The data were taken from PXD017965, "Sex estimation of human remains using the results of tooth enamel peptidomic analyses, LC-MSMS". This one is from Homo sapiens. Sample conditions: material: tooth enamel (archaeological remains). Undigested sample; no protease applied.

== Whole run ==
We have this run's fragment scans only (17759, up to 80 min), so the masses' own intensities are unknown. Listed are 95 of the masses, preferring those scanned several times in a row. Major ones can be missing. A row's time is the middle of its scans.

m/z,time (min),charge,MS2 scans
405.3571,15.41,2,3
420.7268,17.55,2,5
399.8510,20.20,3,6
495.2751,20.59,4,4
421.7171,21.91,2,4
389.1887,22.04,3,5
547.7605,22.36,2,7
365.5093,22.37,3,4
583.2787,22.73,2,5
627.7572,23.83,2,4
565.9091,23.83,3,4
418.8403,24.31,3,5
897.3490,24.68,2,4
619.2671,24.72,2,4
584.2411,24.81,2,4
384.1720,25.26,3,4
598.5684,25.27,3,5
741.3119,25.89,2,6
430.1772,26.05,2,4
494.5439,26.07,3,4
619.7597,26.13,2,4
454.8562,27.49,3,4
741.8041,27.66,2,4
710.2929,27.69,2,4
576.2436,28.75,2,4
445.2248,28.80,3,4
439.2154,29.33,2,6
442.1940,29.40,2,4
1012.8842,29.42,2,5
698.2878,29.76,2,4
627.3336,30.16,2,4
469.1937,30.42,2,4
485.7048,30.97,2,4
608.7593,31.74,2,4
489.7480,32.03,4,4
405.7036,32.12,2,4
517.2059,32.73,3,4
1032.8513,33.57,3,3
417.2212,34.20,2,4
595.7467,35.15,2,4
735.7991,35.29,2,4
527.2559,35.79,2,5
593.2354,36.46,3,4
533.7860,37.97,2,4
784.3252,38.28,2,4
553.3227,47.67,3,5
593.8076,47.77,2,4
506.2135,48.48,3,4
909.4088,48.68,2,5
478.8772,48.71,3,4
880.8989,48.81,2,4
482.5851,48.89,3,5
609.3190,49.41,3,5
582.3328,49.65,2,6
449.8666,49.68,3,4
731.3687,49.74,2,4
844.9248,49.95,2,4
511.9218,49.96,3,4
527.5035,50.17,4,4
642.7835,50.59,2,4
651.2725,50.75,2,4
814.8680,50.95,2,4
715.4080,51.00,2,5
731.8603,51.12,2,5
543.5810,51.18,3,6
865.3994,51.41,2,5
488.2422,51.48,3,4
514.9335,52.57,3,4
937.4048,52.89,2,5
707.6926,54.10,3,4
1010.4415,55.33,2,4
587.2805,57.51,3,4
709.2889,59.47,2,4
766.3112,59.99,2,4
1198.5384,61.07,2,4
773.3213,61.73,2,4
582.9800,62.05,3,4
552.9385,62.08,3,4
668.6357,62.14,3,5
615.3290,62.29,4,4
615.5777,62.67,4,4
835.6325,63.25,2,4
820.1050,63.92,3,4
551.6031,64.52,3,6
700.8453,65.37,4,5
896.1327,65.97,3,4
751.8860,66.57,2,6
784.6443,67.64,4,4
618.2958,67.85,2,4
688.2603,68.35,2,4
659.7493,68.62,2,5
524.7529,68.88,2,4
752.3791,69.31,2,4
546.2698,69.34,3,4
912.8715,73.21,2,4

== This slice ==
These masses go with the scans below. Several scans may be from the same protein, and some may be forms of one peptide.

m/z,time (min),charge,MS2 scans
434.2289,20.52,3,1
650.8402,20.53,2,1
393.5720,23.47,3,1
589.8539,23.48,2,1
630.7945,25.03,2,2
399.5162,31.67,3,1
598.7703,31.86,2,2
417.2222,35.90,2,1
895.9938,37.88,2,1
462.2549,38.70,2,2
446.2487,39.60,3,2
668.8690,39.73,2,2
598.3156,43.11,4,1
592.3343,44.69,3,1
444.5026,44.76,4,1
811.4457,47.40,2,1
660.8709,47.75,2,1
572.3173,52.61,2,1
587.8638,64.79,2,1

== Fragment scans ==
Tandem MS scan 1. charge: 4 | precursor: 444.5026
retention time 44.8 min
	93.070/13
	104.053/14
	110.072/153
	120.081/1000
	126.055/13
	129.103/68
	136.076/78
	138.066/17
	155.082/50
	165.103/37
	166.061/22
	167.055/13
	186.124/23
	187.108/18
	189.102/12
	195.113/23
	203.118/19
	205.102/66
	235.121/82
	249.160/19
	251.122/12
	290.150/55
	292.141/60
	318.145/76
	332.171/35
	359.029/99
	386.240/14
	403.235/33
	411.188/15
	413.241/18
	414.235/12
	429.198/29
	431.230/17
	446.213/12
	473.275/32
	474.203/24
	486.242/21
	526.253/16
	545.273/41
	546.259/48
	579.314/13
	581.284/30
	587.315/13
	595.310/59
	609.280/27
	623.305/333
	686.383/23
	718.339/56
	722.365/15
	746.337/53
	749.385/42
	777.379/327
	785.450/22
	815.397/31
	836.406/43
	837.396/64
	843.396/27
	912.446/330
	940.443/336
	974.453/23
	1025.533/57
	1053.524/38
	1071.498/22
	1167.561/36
Best match: TKSPLFMGKVVNPTQK
Est. probability: 0.90
Alternative assignments: n/a
Source protein: Alpha-1-antitrypsin (SERPINA1, P01009)
Marked peaks: M immonium at 104.05, F immonium at 120.08, y1-H2O at 129.10, a4 at 386.24, b4 at 414.24, y4 at 473.28, y5 at 587.32, y6 at 686.38, y7 at 785.45

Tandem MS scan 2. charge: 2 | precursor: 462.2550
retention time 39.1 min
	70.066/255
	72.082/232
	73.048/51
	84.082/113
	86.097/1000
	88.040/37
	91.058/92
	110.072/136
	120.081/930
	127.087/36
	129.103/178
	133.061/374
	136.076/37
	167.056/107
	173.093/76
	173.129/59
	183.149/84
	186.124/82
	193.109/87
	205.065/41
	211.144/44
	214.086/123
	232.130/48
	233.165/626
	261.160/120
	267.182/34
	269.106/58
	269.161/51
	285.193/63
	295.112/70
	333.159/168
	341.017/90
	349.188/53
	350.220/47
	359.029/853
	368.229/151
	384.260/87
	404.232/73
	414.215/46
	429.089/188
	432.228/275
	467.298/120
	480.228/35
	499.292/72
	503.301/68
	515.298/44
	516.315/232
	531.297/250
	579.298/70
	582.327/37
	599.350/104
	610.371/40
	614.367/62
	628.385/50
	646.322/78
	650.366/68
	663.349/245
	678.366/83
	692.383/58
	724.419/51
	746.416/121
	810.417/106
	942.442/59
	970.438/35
Best match: LFM[Oxidation]GKVVN
Est. probability: 0.99
Alternative assignments: n/a
Source protein: Alpha-1-antitrypsin (SERPINA1, P01009)
Marked peaks: V immonium at 72.08, K-NH3 immonium at 84.08, L/I immonium at 86.10, F immonium at 120.08, y1 at 133.06, internal-GK at 186.12, internal-M[Oxidation]G at 205.07, y2 at 232.13, a2 at 233.17, b2 at 261.16, internal-GKV at 285.19, internal-FM[Oxidation] at 295.11, internal-M[Oxidation]GK at 333.16, internal-GKVV at 384.26, internal-M[Oxidation]GKV at 432.23, internal-FM[Oxidation]GK at 480.23, y5-NH3 at 499.29, y5 at 516.32, y6-CH4SO at 599.35, b6-CH4SO at 628.39, y6-NH3 at 646.32, y6 at 663.35, b6 at 692.38, y7-CH4SO at 746.42, y7 at 810.42

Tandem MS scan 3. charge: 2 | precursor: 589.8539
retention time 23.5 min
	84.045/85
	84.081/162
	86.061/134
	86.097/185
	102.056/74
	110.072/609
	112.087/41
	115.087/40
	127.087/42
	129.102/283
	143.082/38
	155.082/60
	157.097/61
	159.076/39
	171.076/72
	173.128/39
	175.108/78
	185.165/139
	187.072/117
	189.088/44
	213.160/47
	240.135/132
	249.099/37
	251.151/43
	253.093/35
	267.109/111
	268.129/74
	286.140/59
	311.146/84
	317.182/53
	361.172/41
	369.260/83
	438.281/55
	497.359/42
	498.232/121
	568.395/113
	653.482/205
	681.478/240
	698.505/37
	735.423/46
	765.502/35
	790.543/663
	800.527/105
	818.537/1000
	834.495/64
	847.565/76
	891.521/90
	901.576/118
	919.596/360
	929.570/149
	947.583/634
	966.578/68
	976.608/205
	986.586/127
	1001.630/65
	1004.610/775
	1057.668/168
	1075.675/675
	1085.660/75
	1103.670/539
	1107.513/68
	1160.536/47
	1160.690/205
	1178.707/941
Best match: LVRKALHEGVG
Est. probability: 0.99
Alternative assignments: n/a
Source protein: Laminin subunit gamma-2 (LAMC2, Q13753)
Marked peaks: E-H2O immonium at 84.05, K-NH3 immonium at 84.08, L/I immonium at 86.10, E immonium at 102.06, H immonium at 110.07, R-NH3 immonium at 112.09, y2-H2O at 157.10, internal-EG-CO at 159.08, y2 at 175.11, a2 at 185.17, internal-EG at 187.07, b2 at 213.16, internal-HE-H2O at 249.10, internal-LH at 251.15, internal-HE at 267.11, internal-EGV-H2O at 268.13, internal-EGV at 286.14, y4 at 361.17, b3 at 369.26, b4 at 497.36, y5 at 498.23, b5 at 568.40, a6 at 653.48, b6 at 681.48, a7 at 790.54, b7-H2O at 800.53, b7 at 818.54, b8-H2O at 929.57, b8 at 947.58, a9 at 976.61, b9-H2O at 986.59, b9 at 1004.61, a10 at 1075.68, b10-H2O at 1085.66, b10 at 1103.67, p at 1178.71

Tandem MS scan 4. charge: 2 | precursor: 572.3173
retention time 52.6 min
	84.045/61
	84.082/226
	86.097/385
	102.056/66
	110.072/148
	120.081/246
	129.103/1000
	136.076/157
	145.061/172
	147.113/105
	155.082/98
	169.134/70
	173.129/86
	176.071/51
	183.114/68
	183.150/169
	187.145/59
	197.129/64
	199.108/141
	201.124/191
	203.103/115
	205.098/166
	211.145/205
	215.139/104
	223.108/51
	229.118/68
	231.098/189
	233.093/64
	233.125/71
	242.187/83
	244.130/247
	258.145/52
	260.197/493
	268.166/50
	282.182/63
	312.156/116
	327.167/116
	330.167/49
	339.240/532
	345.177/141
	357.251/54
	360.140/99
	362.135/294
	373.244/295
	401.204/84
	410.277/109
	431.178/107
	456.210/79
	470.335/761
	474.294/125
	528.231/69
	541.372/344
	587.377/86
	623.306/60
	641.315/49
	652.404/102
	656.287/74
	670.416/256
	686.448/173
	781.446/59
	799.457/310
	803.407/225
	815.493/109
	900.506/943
Best match: SGVTEEAPLKL
Est. probability: 0.99
Alternative assignments: n/a
Source protein: Alpha-1-antitrypsin (SERPINA1, P01009)
Marked peaks: E-H2O immonium at 84.05, K-NH3 immonium at 84.08, L/I immonium at 86.10, E immonium at 102.06, b2 at 145.06, y2-H2O at 242.19, b3 at 244.13, internal-GVT at 258.15, y2 at 260.20, internal-APL at 282.18, internal-VTE-H2O at 312.16, b4-H2O at 327.17, internal-VTE at 330.17, internal-PLK at 339.24, b4 at 345.18, internal-TEE at 360.14, internal-APLK at 410.28, internal-TEEA at 431.18, b5-H2O at 456.21, y4 at 470.34, y5 at 541.37, y6-H2O at 652.40, b7-H2O at 656.29, y6 at 670.42, y7-H2O at 781.45, y7 at 799.46, y8 at 900.51

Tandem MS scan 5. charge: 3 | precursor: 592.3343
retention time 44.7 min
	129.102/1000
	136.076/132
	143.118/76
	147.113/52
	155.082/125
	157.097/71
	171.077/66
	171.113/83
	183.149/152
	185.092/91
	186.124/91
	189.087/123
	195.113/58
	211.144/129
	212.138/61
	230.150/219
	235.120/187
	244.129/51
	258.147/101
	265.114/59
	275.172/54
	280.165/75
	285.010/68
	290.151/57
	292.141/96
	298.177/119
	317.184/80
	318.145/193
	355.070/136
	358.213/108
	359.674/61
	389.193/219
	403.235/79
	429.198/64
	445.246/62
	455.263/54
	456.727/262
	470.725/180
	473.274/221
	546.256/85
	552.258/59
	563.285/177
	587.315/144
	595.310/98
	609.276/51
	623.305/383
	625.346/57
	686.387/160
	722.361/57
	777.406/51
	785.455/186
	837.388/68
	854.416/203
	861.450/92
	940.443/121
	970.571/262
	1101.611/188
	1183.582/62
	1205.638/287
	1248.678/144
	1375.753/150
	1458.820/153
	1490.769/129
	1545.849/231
Same neutral mass as scan 1, at another charge and at about the same time. Recurring here: that scan's y4, y5, y6 and y7.
Best match: TKSPLFMGKVVNPTQK
Est. probability: 0.99
Alternative assignments: n/a
Source protein: Alpha-1-antitrypsin (SERPINA1, P01009)
Marked peaks: y1-H2O at 129.10, y1 at 147.11, b2-H2O at 212.14, b2 at 230.15, y2-NH3 at 258.15, y2 at 275.17, internal-SPL-H2O at 280.17, internal-SPL at 298.18, b3 at 317.18, y3-H2O at 358.21, internal-SPLF at 445.25, y4-H2O at 455.26, y4 at 473.27, y5 at 587.32, y6 at 686.39, y7 at 785.46, y9 at 970.57, y10 at 1101.61, y11 at 1248.68, y13 at 1458.82, y14 at 1545.85

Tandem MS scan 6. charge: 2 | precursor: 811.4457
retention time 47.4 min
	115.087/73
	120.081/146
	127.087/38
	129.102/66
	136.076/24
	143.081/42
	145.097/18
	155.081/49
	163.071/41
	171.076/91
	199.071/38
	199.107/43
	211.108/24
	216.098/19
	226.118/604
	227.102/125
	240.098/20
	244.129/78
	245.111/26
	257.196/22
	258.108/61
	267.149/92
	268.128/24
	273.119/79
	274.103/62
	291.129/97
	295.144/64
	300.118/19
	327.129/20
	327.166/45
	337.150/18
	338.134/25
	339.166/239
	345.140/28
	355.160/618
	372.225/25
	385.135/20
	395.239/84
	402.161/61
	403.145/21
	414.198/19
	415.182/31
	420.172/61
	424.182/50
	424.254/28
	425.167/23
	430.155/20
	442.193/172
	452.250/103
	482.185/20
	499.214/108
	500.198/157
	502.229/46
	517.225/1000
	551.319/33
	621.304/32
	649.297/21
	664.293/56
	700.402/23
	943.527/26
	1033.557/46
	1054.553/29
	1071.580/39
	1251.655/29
Best match: [Gln->pyro-Glu]-QVQLVQSGAEVKKPGA
Est. probability: 0.90
Alternative assignments: n/a
Source protein: Immunoglobulin heavy variable 1-24 (IGHV1-24, A0A0C4DH33) (or a close relative)
Marked peaks: b2 at 211.11, y3-H2O at 226.12, y3 at 244.13, b3 at 339.17, y4 at 372.23, a4 at 424.25, b4 at 452.25, b5 at 551.32, y10 at 943.53, y11-NH3 at 1054.55, y11 at 1071.58

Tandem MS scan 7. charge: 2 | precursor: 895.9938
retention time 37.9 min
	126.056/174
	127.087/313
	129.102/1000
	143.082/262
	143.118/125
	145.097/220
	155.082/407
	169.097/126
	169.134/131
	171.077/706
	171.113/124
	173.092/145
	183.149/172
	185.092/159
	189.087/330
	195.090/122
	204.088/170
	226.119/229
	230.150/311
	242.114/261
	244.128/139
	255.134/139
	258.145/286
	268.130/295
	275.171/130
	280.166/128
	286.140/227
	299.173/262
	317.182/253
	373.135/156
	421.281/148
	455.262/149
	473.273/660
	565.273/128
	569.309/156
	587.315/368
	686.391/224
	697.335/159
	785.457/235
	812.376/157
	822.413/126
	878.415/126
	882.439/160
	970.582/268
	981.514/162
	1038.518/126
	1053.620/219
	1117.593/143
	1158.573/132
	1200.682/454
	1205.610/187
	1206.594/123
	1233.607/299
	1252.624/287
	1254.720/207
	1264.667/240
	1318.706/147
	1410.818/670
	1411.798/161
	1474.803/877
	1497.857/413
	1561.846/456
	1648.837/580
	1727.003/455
Relative to scan 1, the neutral mass is about 15.99 Da heavier. The peaks in common include that scan's y4, y5, y6 and y7.
Best match: TKSPLFM[Oxidation]GKVVNPTQK
Est. probability: 0.99
Alternative assignments: n/a
Source protein: Alpha-1-antitrypsin (SERPINA1, P01009)
Marked peaks: y1-H2O at 129.10, b2 at 230.15, y2-NH3 at 258.15, y2 at 275.17, b3-H2O at 299.17, b3 at 317.18, y4-H2O at 455.26, y4 at 473.27, y5-H2O at 569.31, y5 at 587.32, y6 at 686.39, y7 at 785.46, y9 at 970.58, y10 at 1117.59, b12-CH4SO at 1254.72, y11 at 1264.67, b12 at 1318.71, y13-CH4SO at 1410.82, y13 at 1474.80, y14 at 1561.85

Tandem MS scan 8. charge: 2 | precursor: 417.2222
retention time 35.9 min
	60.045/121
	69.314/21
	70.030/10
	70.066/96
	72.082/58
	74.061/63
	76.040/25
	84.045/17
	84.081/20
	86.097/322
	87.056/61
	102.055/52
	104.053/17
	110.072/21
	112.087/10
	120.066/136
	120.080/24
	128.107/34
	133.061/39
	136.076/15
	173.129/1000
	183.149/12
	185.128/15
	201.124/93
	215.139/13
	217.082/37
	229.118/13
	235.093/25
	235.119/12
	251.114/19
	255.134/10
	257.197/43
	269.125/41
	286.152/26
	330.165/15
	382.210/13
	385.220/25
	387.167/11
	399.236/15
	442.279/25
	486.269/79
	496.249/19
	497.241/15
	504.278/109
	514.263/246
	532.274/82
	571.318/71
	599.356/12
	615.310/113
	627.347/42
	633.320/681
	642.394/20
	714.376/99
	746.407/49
Best match: unassigned

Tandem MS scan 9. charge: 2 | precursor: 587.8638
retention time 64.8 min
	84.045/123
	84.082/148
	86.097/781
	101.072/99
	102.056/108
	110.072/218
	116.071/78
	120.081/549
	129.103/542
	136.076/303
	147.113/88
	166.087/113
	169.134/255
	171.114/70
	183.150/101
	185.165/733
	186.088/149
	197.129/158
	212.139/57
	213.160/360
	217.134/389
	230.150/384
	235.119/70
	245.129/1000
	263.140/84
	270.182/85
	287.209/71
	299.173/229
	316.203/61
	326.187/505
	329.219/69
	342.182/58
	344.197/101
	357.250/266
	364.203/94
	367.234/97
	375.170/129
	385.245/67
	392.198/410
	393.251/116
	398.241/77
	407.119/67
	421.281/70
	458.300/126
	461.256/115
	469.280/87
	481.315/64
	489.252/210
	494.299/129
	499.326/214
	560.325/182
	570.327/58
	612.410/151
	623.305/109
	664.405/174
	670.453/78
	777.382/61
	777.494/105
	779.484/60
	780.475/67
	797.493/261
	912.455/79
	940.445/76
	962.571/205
Best match: VLGQLGITKVF
Est. probability: 0.99
Alternative assignments: n/a
Source protein: Alpha-1-antitrypsin (SERPINA1, P01009)
Marked peaks: Q-NH3 immonium at 84.05, K-NH3 immonium at 84.08, L/I immonium at 86.10, Q immonium at 101.07, F immonium at 120.08, y1 at 166.09, a2 at 185.17, b2 at 213.16, b3 at 270.18, internal-LGQ at 299.17, internal-TKV at 329.22, internal-LGIT at 385.25, y3 at 393.25, b4 at 398.24, y4 at 494.30, y6 at 664.41, y7 at 777.49, y9 at 962.57

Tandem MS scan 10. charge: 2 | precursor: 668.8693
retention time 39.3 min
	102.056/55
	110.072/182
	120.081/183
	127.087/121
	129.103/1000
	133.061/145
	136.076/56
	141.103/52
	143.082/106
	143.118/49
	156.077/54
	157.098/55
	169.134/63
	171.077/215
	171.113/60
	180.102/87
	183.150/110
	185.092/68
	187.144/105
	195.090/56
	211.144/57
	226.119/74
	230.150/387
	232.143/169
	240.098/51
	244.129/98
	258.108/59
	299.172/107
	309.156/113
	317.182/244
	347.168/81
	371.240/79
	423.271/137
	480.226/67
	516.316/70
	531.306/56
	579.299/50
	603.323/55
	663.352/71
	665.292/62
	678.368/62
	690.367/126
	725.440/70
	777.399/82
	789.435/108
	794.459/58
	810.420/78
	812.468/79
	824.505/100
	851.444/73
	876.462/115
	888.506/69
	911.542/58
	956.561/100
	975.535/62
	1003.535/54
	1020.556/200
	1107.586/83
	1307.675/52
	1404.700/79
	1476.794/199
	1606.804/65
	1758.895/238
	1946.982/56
Compared with scan 2, the neutral mass is about 413.23 Da heavier. Recurring here: scan 2's y1, y5, y6 and y7.
Best match: TKSPLFM[Oxidation]GKVVN
Est. probability: 0.99
Alternative assignments: n/a
Source protein: Alpha-1-antitrypsin (SERPINA1, P01009)
Marked peaks: F immonium at 120.08, y1 at 133.06, b2 at 230.15, b3-H2O at 299.17, b3 at 317.18, internal-FM[Oxidation]GK at 480.23, y5 at 516.32, y6 at 663.35, internal-PLFM[Oxidation]GK at 690.37, y7 at 810.42, y9-CH4SO at 956.56, y9-NH3 at 1003.54, y9 at 1020.56, y10 at 1107.59

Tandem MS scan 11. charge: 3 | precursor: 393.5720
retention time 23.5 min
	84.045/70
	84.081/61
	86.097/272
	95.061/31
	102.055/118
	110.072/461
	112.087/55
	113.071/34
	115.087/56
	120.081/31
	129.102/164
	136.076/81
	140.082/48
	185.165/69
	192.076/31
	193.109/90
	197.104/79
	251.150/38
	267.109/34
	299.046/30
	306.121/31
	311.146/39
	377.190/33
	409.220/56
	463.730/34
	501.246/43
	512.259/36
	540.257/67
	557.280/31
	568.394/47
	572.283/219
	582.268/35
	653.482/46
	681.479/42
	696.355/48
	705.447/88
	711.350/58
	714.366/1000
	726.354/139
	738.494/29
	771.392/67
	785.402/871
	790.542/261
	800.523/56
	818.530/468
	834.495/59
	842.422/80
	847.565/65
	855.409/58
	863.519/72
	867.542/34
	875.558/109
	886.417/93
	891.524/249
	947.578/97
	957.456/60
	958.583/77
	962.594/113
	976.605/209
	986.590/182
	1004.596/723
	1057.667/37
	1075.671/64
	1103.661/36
Same neutral mass as scan 3, at another charge and at about the same time. The peaks in common include that scan's b5, b6, b7, b8, b9 and b10.
Best match: LVRKALHEGVG
Est. probability: 0.95
Alternative assignments: n/a
Source protein: Laminin subunit gamma-2 (LAMC2, Q13753)
Marked peaks: E-H2O immonium at 84.05, K-NH3 immonium at 84.08, L/I immonium at 86.10, E immonium at 102.06, H immonium at 110.07, R-NH3 immonium at 112.09, a2 at 185.17, b5 at 568.39, a6 at 653.48, b6 at 681.48, a7 at 790.54, b7-H2O at 800.52, b7 at 818.53, b8 at 947.58, a9 at 976.61, b9-H2O at 986.59, b9 at 1004.60, a10 at 1075.67, b10 at 1103.66

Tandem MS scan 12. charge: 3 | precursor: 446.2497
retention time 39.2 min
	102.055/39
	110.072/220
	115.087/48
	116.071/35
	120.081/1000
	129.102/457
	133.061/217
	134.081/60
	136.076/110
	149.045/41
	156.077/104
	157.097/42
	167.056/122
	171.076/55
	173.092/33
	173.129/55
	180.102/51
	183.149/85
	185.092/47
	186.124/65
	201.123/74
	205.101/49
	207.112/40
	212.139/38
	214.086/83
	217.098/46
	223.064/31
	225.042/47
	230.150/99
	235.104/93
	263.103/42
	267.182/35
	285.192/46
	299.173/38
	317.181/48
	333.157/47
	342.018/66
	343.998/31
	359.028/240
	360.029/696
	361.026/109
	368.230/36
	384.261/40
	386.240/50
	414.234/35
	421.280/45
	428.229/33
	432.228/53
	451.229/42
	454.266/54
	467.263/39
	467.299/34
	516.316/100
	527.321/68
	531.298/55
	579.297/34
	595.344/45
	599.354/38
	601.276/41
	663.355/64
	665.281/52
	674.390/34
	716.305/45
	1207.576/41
Same neutral mass as scan 10, at another charge and at about the same time. Shared peaks include scan 10's b2, b3, y1, y5 and y6.
Best match: TKSPLFM[Oxidation]GKVVN
Est. probability: 0.99
Alternative assignments: n/a
Source protein: Alpha-1-antitrypsin (SERPINA1, P01009)
Marked peaks: F immonium at 120.08, y1 at 133.06, b2-H2O at 212.14, b2 at 230.15, internal-GKV at 285.19, b3-H2O at 299.17, b3 at 317.18, internal-M[Oxidation]GK at 333.16, internal-GKVV at 384.26, a4 at 386.24, b4 at 414.23, internal-M[Oxidation]GKV at 432.23, y5 at 516.32, b5 at 527.32, y6-CH4SO at 599.35, y6 at 663.36, b6 at 674.39

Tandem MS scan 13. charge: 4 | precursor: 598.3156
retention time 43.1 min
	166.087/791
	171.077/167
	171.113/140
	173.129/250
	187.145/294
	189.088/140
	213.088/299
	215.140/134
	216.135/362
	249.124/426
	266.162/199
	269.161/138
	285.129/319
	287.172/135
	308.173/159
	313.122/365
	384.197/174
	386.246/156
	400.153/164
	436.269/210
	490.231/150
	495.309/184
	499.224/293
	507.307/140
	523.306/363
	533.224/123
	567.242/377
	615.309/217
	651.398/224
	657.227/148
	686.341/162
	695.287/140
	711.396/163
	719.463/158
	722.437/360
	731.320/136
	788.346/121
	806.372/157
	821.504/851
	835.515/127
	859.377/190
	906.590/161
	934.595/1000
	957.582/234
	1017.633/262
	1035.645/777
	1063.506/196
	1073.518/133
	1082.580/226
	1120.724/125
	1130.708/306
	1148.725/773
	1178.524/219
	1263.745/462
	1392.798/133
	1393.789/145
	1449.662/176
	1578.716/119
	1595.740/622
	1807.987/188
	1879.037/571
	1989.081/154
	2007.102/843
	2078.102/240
Best match: SKAVHKAVLTIDEKGTEAAGAM[Oxidation]F
Est. probability: 0.99
Alternative assignments: n/a
Source protein: Alpha-1-antitrypsin (SERPINA1, P01009)
Marked peaks: y1 at 166.09, internal-AV at 171.11, internal-LT-CO at 187.15, internal-LT at 215.14, b2 at 216.14, y2-CH4SO at 249.12, internal-HK at 266.16, b3-H2O at 269.16, b3 at 287.17, internal-AVH at 308.17, y2 at 313.12, b4 at 386.25, internal-KAVH at 436.27, a5 at 495.31, b5 at 523.31, b6 at 651.40, b7 at 722.44, y9-CH4SO at 806.37, b8 at 821.50, a9 at 906.59, b9 at 934.60, b10-H2O at 1017.63, b10 at 1035.65, y11-CH4SO at 1063.51, a11 at 1120.72, b11-H2O at 1130.71, b11 at 1148.73, b12 at 1263.75, b13 at 1392.80, b17 at 1807.99, b18 at 1879.04, b20-H2O at 1989.08, b20 at 2007.10, b21 at 2078.10

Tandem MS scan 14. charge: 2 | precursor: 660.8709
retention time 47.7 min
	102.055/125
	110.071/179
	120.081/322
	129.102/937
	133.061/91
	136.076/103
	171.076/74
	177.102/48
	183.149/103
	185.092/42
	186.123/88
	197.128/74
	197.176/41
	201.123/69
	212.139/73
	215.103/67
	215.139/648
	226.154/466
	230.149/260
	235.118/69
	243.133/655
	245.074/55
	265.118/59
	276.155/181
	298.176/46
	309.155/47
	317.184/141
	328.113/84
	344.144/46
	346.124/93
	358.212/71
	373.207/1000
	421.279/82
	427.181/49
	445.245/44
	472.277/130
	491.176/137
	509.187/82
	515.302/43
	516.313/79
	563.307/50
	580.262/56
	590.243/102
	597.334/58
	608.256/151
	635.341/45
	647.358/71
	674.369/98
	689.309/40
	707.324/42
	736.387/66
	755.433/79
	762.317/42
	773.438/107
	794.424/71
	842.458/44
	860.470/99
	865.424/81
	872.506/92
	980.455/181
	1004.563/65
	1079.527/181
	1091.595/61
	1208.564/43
Compared with scan 10, this peptide measures about 16.00 Da lighter. Recurring here: scan 10's b2, b3, y1 and y5. Moved by the same mass: scan 10's y6 to 647.36, y7 to 794.42, y9 to 1004.56, y10 to 1091.60.
Best match: TKSPLFMGKVVN
Est. probability: 0.90
Alternative assignments: n/a
Source protein: Alpha-1-antitrypsin (SERPINA1, P01009)
Marked peaks: F immonium at 120.08, y1 at 133.06, b2-H2O at 212.14, y2-NH3 at 215.10, b2 at 230.15, b3 at 317.18, y5 at 516.31, y6 at 647.36, y7 at 794.42, y9 at 1004.56, y10 at 1091.60

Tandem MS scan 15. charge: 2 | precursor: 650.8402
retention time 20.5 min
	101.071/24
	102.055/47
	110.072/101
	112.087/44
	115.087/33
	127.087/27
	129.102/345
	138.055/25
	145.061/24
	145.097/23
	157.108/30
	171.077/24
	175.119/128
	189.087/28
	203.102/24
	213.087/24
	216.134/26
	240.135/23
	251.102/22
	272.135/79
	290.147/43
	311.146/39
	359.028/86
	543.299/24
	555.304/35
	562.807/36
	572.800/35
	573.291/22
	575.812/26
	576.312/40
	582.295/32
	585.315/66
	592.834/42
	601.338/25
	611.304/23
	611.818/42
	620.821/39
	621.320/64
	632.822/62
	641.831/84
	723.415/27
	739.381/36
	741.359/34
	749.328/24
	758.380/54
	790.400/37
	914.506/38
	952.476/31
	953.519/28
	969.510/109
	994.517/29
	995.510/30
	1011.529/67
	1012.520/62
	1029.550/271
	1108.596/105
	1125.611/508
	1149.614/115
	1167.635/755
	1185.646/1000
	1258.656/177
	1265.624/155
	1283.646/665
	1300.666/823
Best match: RDTGLSQPRRD
Est. probability: 0.90
Alternative assignments: n/a
Source protein: Dentin matrix acidic phosphoprotein 1 (DMP1, Q13316)
Marked peaks: Q immonium at 101.07, R-NH3 immonium at 112.09, b2 at 272.14, y2 at 290.15, b5 at 543.30, b10-NH3 2+ at 575.81, p-H2O 2+ at 641.83, b7-NH3 at 741.36, b7 at 758.38, b9-NH3 at 994.52, b9 at 1011.53, y9-NH3 at 1012.52, y9 at 1029.55, b10-H2O at 1149.61, b10 at 1167.64, p at 1300.67

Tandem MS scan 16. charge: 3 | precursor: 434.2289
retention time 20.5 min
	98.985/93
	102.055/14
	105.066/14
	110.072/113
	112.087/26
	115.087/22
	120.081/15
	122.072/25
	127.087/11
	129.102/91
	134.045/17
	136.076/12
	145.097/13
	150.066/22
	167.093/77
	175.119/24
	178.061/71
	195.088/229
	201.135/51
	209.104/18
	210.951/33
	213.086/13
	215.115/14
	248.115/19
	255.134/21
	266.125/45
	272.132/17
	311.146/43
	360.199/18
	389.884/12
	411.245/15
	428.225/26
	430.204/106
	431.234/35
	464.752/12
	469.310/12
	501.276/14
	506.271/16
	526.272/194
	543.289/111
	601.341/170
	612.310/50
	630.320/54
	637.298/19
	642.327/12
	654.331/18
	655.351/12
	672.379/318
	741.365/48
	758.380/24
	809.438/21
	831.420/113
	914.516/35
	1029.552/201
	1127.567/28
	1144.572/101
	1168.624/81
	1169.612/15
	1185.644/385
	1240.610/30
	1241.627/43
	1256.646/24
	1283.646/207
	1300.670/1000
The same neutral mass as scan 15, at another charge and at about the same time. Recurring here: that scan's b5, b7 and y9.
Best match: RDTGLSQPRRD
Est. probability: 0.99
Alternative assignments: n/a
Source protein: Dentin matrix acidic phosphoprotein 1 (DMP1, Q13316)
Marked peaks: R-NH3 immonium at 112.09, y1 at 134.05, y3-NH3 2+ at 215.12, b8 2+ at 428.23, b4 at 430.20, y8 2+ at 464.75, b9 2+ at 506.27, b5 at 543.29, b6-H2O at 612.31, b6 at 630.32, y5-NH3 at 654.33, b7 at 758.38, y9 at 1029.55, y10 at 1144.57, p at 1300.67

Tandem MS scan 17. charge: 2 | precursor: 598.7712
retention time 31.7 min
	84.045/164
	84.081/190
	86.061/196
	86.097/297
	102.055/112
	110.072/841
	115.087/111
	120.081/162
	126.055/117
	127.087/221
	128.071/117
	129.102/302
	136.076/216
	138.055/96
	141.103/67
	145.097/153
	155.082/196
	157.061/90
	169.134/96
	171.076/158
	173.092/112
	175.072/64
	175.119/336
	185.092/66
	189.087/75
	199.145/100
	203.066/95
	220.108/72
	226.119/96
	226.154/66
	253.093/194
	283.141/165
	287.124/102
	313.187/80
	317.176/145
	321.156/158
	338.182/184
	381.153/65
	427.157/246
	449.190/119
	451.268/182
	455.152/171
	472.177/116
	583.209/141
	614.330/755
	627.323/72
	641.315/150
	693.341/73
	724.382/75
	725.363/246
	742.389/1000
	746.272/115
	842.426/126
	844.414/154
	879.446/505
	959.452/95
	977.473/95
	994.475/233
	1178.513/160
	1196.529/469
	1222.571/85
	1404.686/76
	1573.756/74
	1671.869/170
Best match: SDDHQYIYR
Est. probability: 0.99
Alternative assignments: n/a
Source protein: Dentin matrix acidic phosphoprotein 1 (DMP1, Q13316)
Marked peaks: Q-NH3 immonium at 84.05, L/I immonium at 86.10, H immonium at 110.07, Y immonium at 136.08, a2 at 175.07, y1 at 175.12, b2 at 203.07, internal-DH at 253.09, y2-NH3 at 321.16, y2 at 338.18, internal-DHQ at 381.15, a4 at 427.16, y3 at 451.27, b4 at 455.15, b5 at 583.21, y4 at 614.33, y5-NH3 at 725.36, y5 at 742.39, b6 at 746.27, y6 at 879.45, y7 at 994.48, p at 1196.53

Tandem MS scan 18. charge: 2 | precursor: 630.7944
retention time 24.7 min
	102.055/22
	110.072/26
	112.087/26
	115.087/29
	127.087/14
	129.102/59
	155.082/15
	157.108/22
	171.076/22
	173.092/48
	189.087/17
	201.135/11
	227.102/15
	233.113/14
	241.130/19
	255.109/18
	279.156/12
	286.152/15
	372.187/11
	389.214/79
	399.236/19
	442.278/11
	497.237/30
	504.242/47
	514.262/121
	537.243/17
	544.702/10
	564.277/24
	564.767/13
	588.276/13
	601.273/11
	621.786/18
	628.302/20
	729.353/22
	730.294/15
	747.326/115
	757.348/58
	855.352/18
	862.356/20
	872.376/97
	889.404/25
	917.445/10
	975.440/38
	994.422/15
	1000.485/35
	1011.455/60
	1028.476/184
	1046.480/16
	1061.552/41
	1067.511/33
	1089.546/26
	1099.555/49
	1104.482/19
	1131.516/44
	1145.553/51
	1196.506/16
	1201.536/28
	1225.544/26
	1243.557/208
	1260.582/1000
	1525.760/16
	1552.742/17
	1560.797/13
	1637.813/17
Best match: RELDNEDRVD
Est. probability: 0.99
Alternative assignments: n/a
Source protein: Dentin matrix acidic phosphoprotein 1 (DMP1, Q13316)
Marked peaks: E immonium at 102.06, R-NH3 immonium at 112.09, y2 at 233.11, b2 at 286.15, y3-NH3 at 372.19, y3 at 389.21, b3 at 399.24, b4-NH3 at 497.24, y4 at 504.24, b4 at 514.26, b9 2+ at 564.28, p-H2O 2+ at 621.79, b5 at 628.30, a6 at 729.35, y6-NH3 at 730.29, y6 at 747.33, b6 at 757.35, b7-NH3 at 855.35, y7 at 862.36, b7 at 872.38, y8 at 975.44, a8 at 1000.49, b8-NH3 at 1011.46, b8 at 1028.48, y9 at 1104.48, p at 1260.58

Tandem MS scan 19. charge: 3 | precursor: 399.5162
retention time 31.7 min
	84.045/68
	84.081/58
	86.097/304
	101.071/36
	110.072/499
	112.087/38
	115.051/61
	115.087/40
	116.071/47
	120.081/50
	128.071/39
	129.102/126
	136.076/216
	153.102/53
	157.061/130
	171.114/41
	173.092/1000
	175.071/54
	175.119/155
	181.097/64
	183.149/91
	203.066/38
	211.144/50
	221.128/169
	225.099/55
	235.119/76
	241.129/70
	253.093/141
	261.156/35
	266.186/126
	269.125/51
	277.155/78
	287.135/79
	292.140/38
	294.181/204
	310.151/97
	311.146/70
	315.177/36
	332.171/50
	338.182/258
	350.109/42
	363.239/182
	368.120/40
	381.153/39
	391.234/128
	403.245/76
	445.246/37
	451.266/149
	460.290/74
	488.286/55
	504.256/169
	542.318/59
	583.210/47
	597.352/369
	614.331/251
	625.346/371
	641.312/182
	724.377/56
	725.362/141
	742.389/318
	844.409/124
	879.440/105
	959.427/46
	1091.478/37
The same neutral mass as scan 17, in a different charge state and at about the same time. The peaks in common include that scan's b2, b5, y1, y2, y3, y4, y5 and y6.
Best match: SDDHQYIYR
Est. probability: 0.99
Alternative assignments: n/a
Source protein: Dentin matrix acidic phosphoprotein 1 (DMP1, Q13316)
Marked peaks: Q-NH3 immonium at 84.05, L/I immonium at 86.10, Q immonium at 101.07, H immonium at 110.07, R-NH3 immonium at 112.09, Y immonium at 136.08, a2 at 175.07, y1 at 175.12, b2 at 203.07, y2 at 338.18, internal-DDH at 368.12, internal-DHQ at 381.15, y3 at 451.27, b5 at 583.21, y4 at 614.33, y5-NH3 at 725.36, y5 at 742.39, y6 at 879.44

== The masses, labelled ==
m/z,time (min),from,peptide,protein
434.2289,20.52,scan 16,RDTGLSQPRRD,DMP1
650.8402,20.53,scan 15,RDTGLSQPRRD,DMP1
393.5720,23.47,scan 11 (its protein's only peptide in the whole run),LVRKALHEGVG,LAMC2 (rests on one peptide)
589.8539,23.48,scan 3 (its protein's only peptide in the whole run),LVRKALHEGVG,LAMC2 (rests on one peptide)
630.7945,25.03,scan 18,RELDNEDRVD,DMP1
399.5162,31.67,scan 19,SDDHQYIYR,DMP1
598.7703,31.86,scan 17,SDDHQYIYR,DMP1
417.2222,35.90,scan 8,unknown,-
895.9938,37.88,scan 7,TKSPLFM[Oxidation]GKVVNPTQK,SERPINA1
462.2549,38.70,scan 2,LFM[Oxidation]GKVVN,SERPINA1
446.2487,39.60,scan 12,TKSPLFM[Oxidation]GKVVN,SERPINA1
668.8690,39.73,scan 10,TKSPLFM[Oxidation]GKVVN,SERPINA1
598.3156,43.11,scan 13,SKAVHKAVLTIDEKGTEAAGAM[Oxidation]F,SERPINA1
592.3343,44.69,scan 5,TKSPLFMGKVVNPTQK,SERPINA1
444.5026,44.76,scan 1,TKSPLFMGKVVNPTQK,SERPINA1
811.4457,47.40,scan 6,[Gln->pyro-Glu]-QVQLVQSGAEVKKPGA,IGHV1-24 (or a close relative)
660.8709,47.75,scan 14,TKSPLFMGKVVN,SERPINA1
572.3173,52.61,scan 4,SGVTEEAPLKL,SERPINA1
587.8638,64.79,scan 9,VLGQLGITKVF,SERPINA1

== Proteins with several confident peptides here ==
- Scans 1, 2, 4, 5, 7, 9, 10, 12, 13 and 14: 6 peptides of Alpha-1-antitrypsin (SERPINA1, P01009). These scans cover residues 326-336, 343-376 and 403-418 of its 418 residues.
- Scans 15, 16, 17, 18 and 19: 3 peptides of Dentin matrix acidic phosphoprotein 1 (DMP1, Q13316). These scans cover residues 78-86, 166-175 and 302-312 of its 513 residues.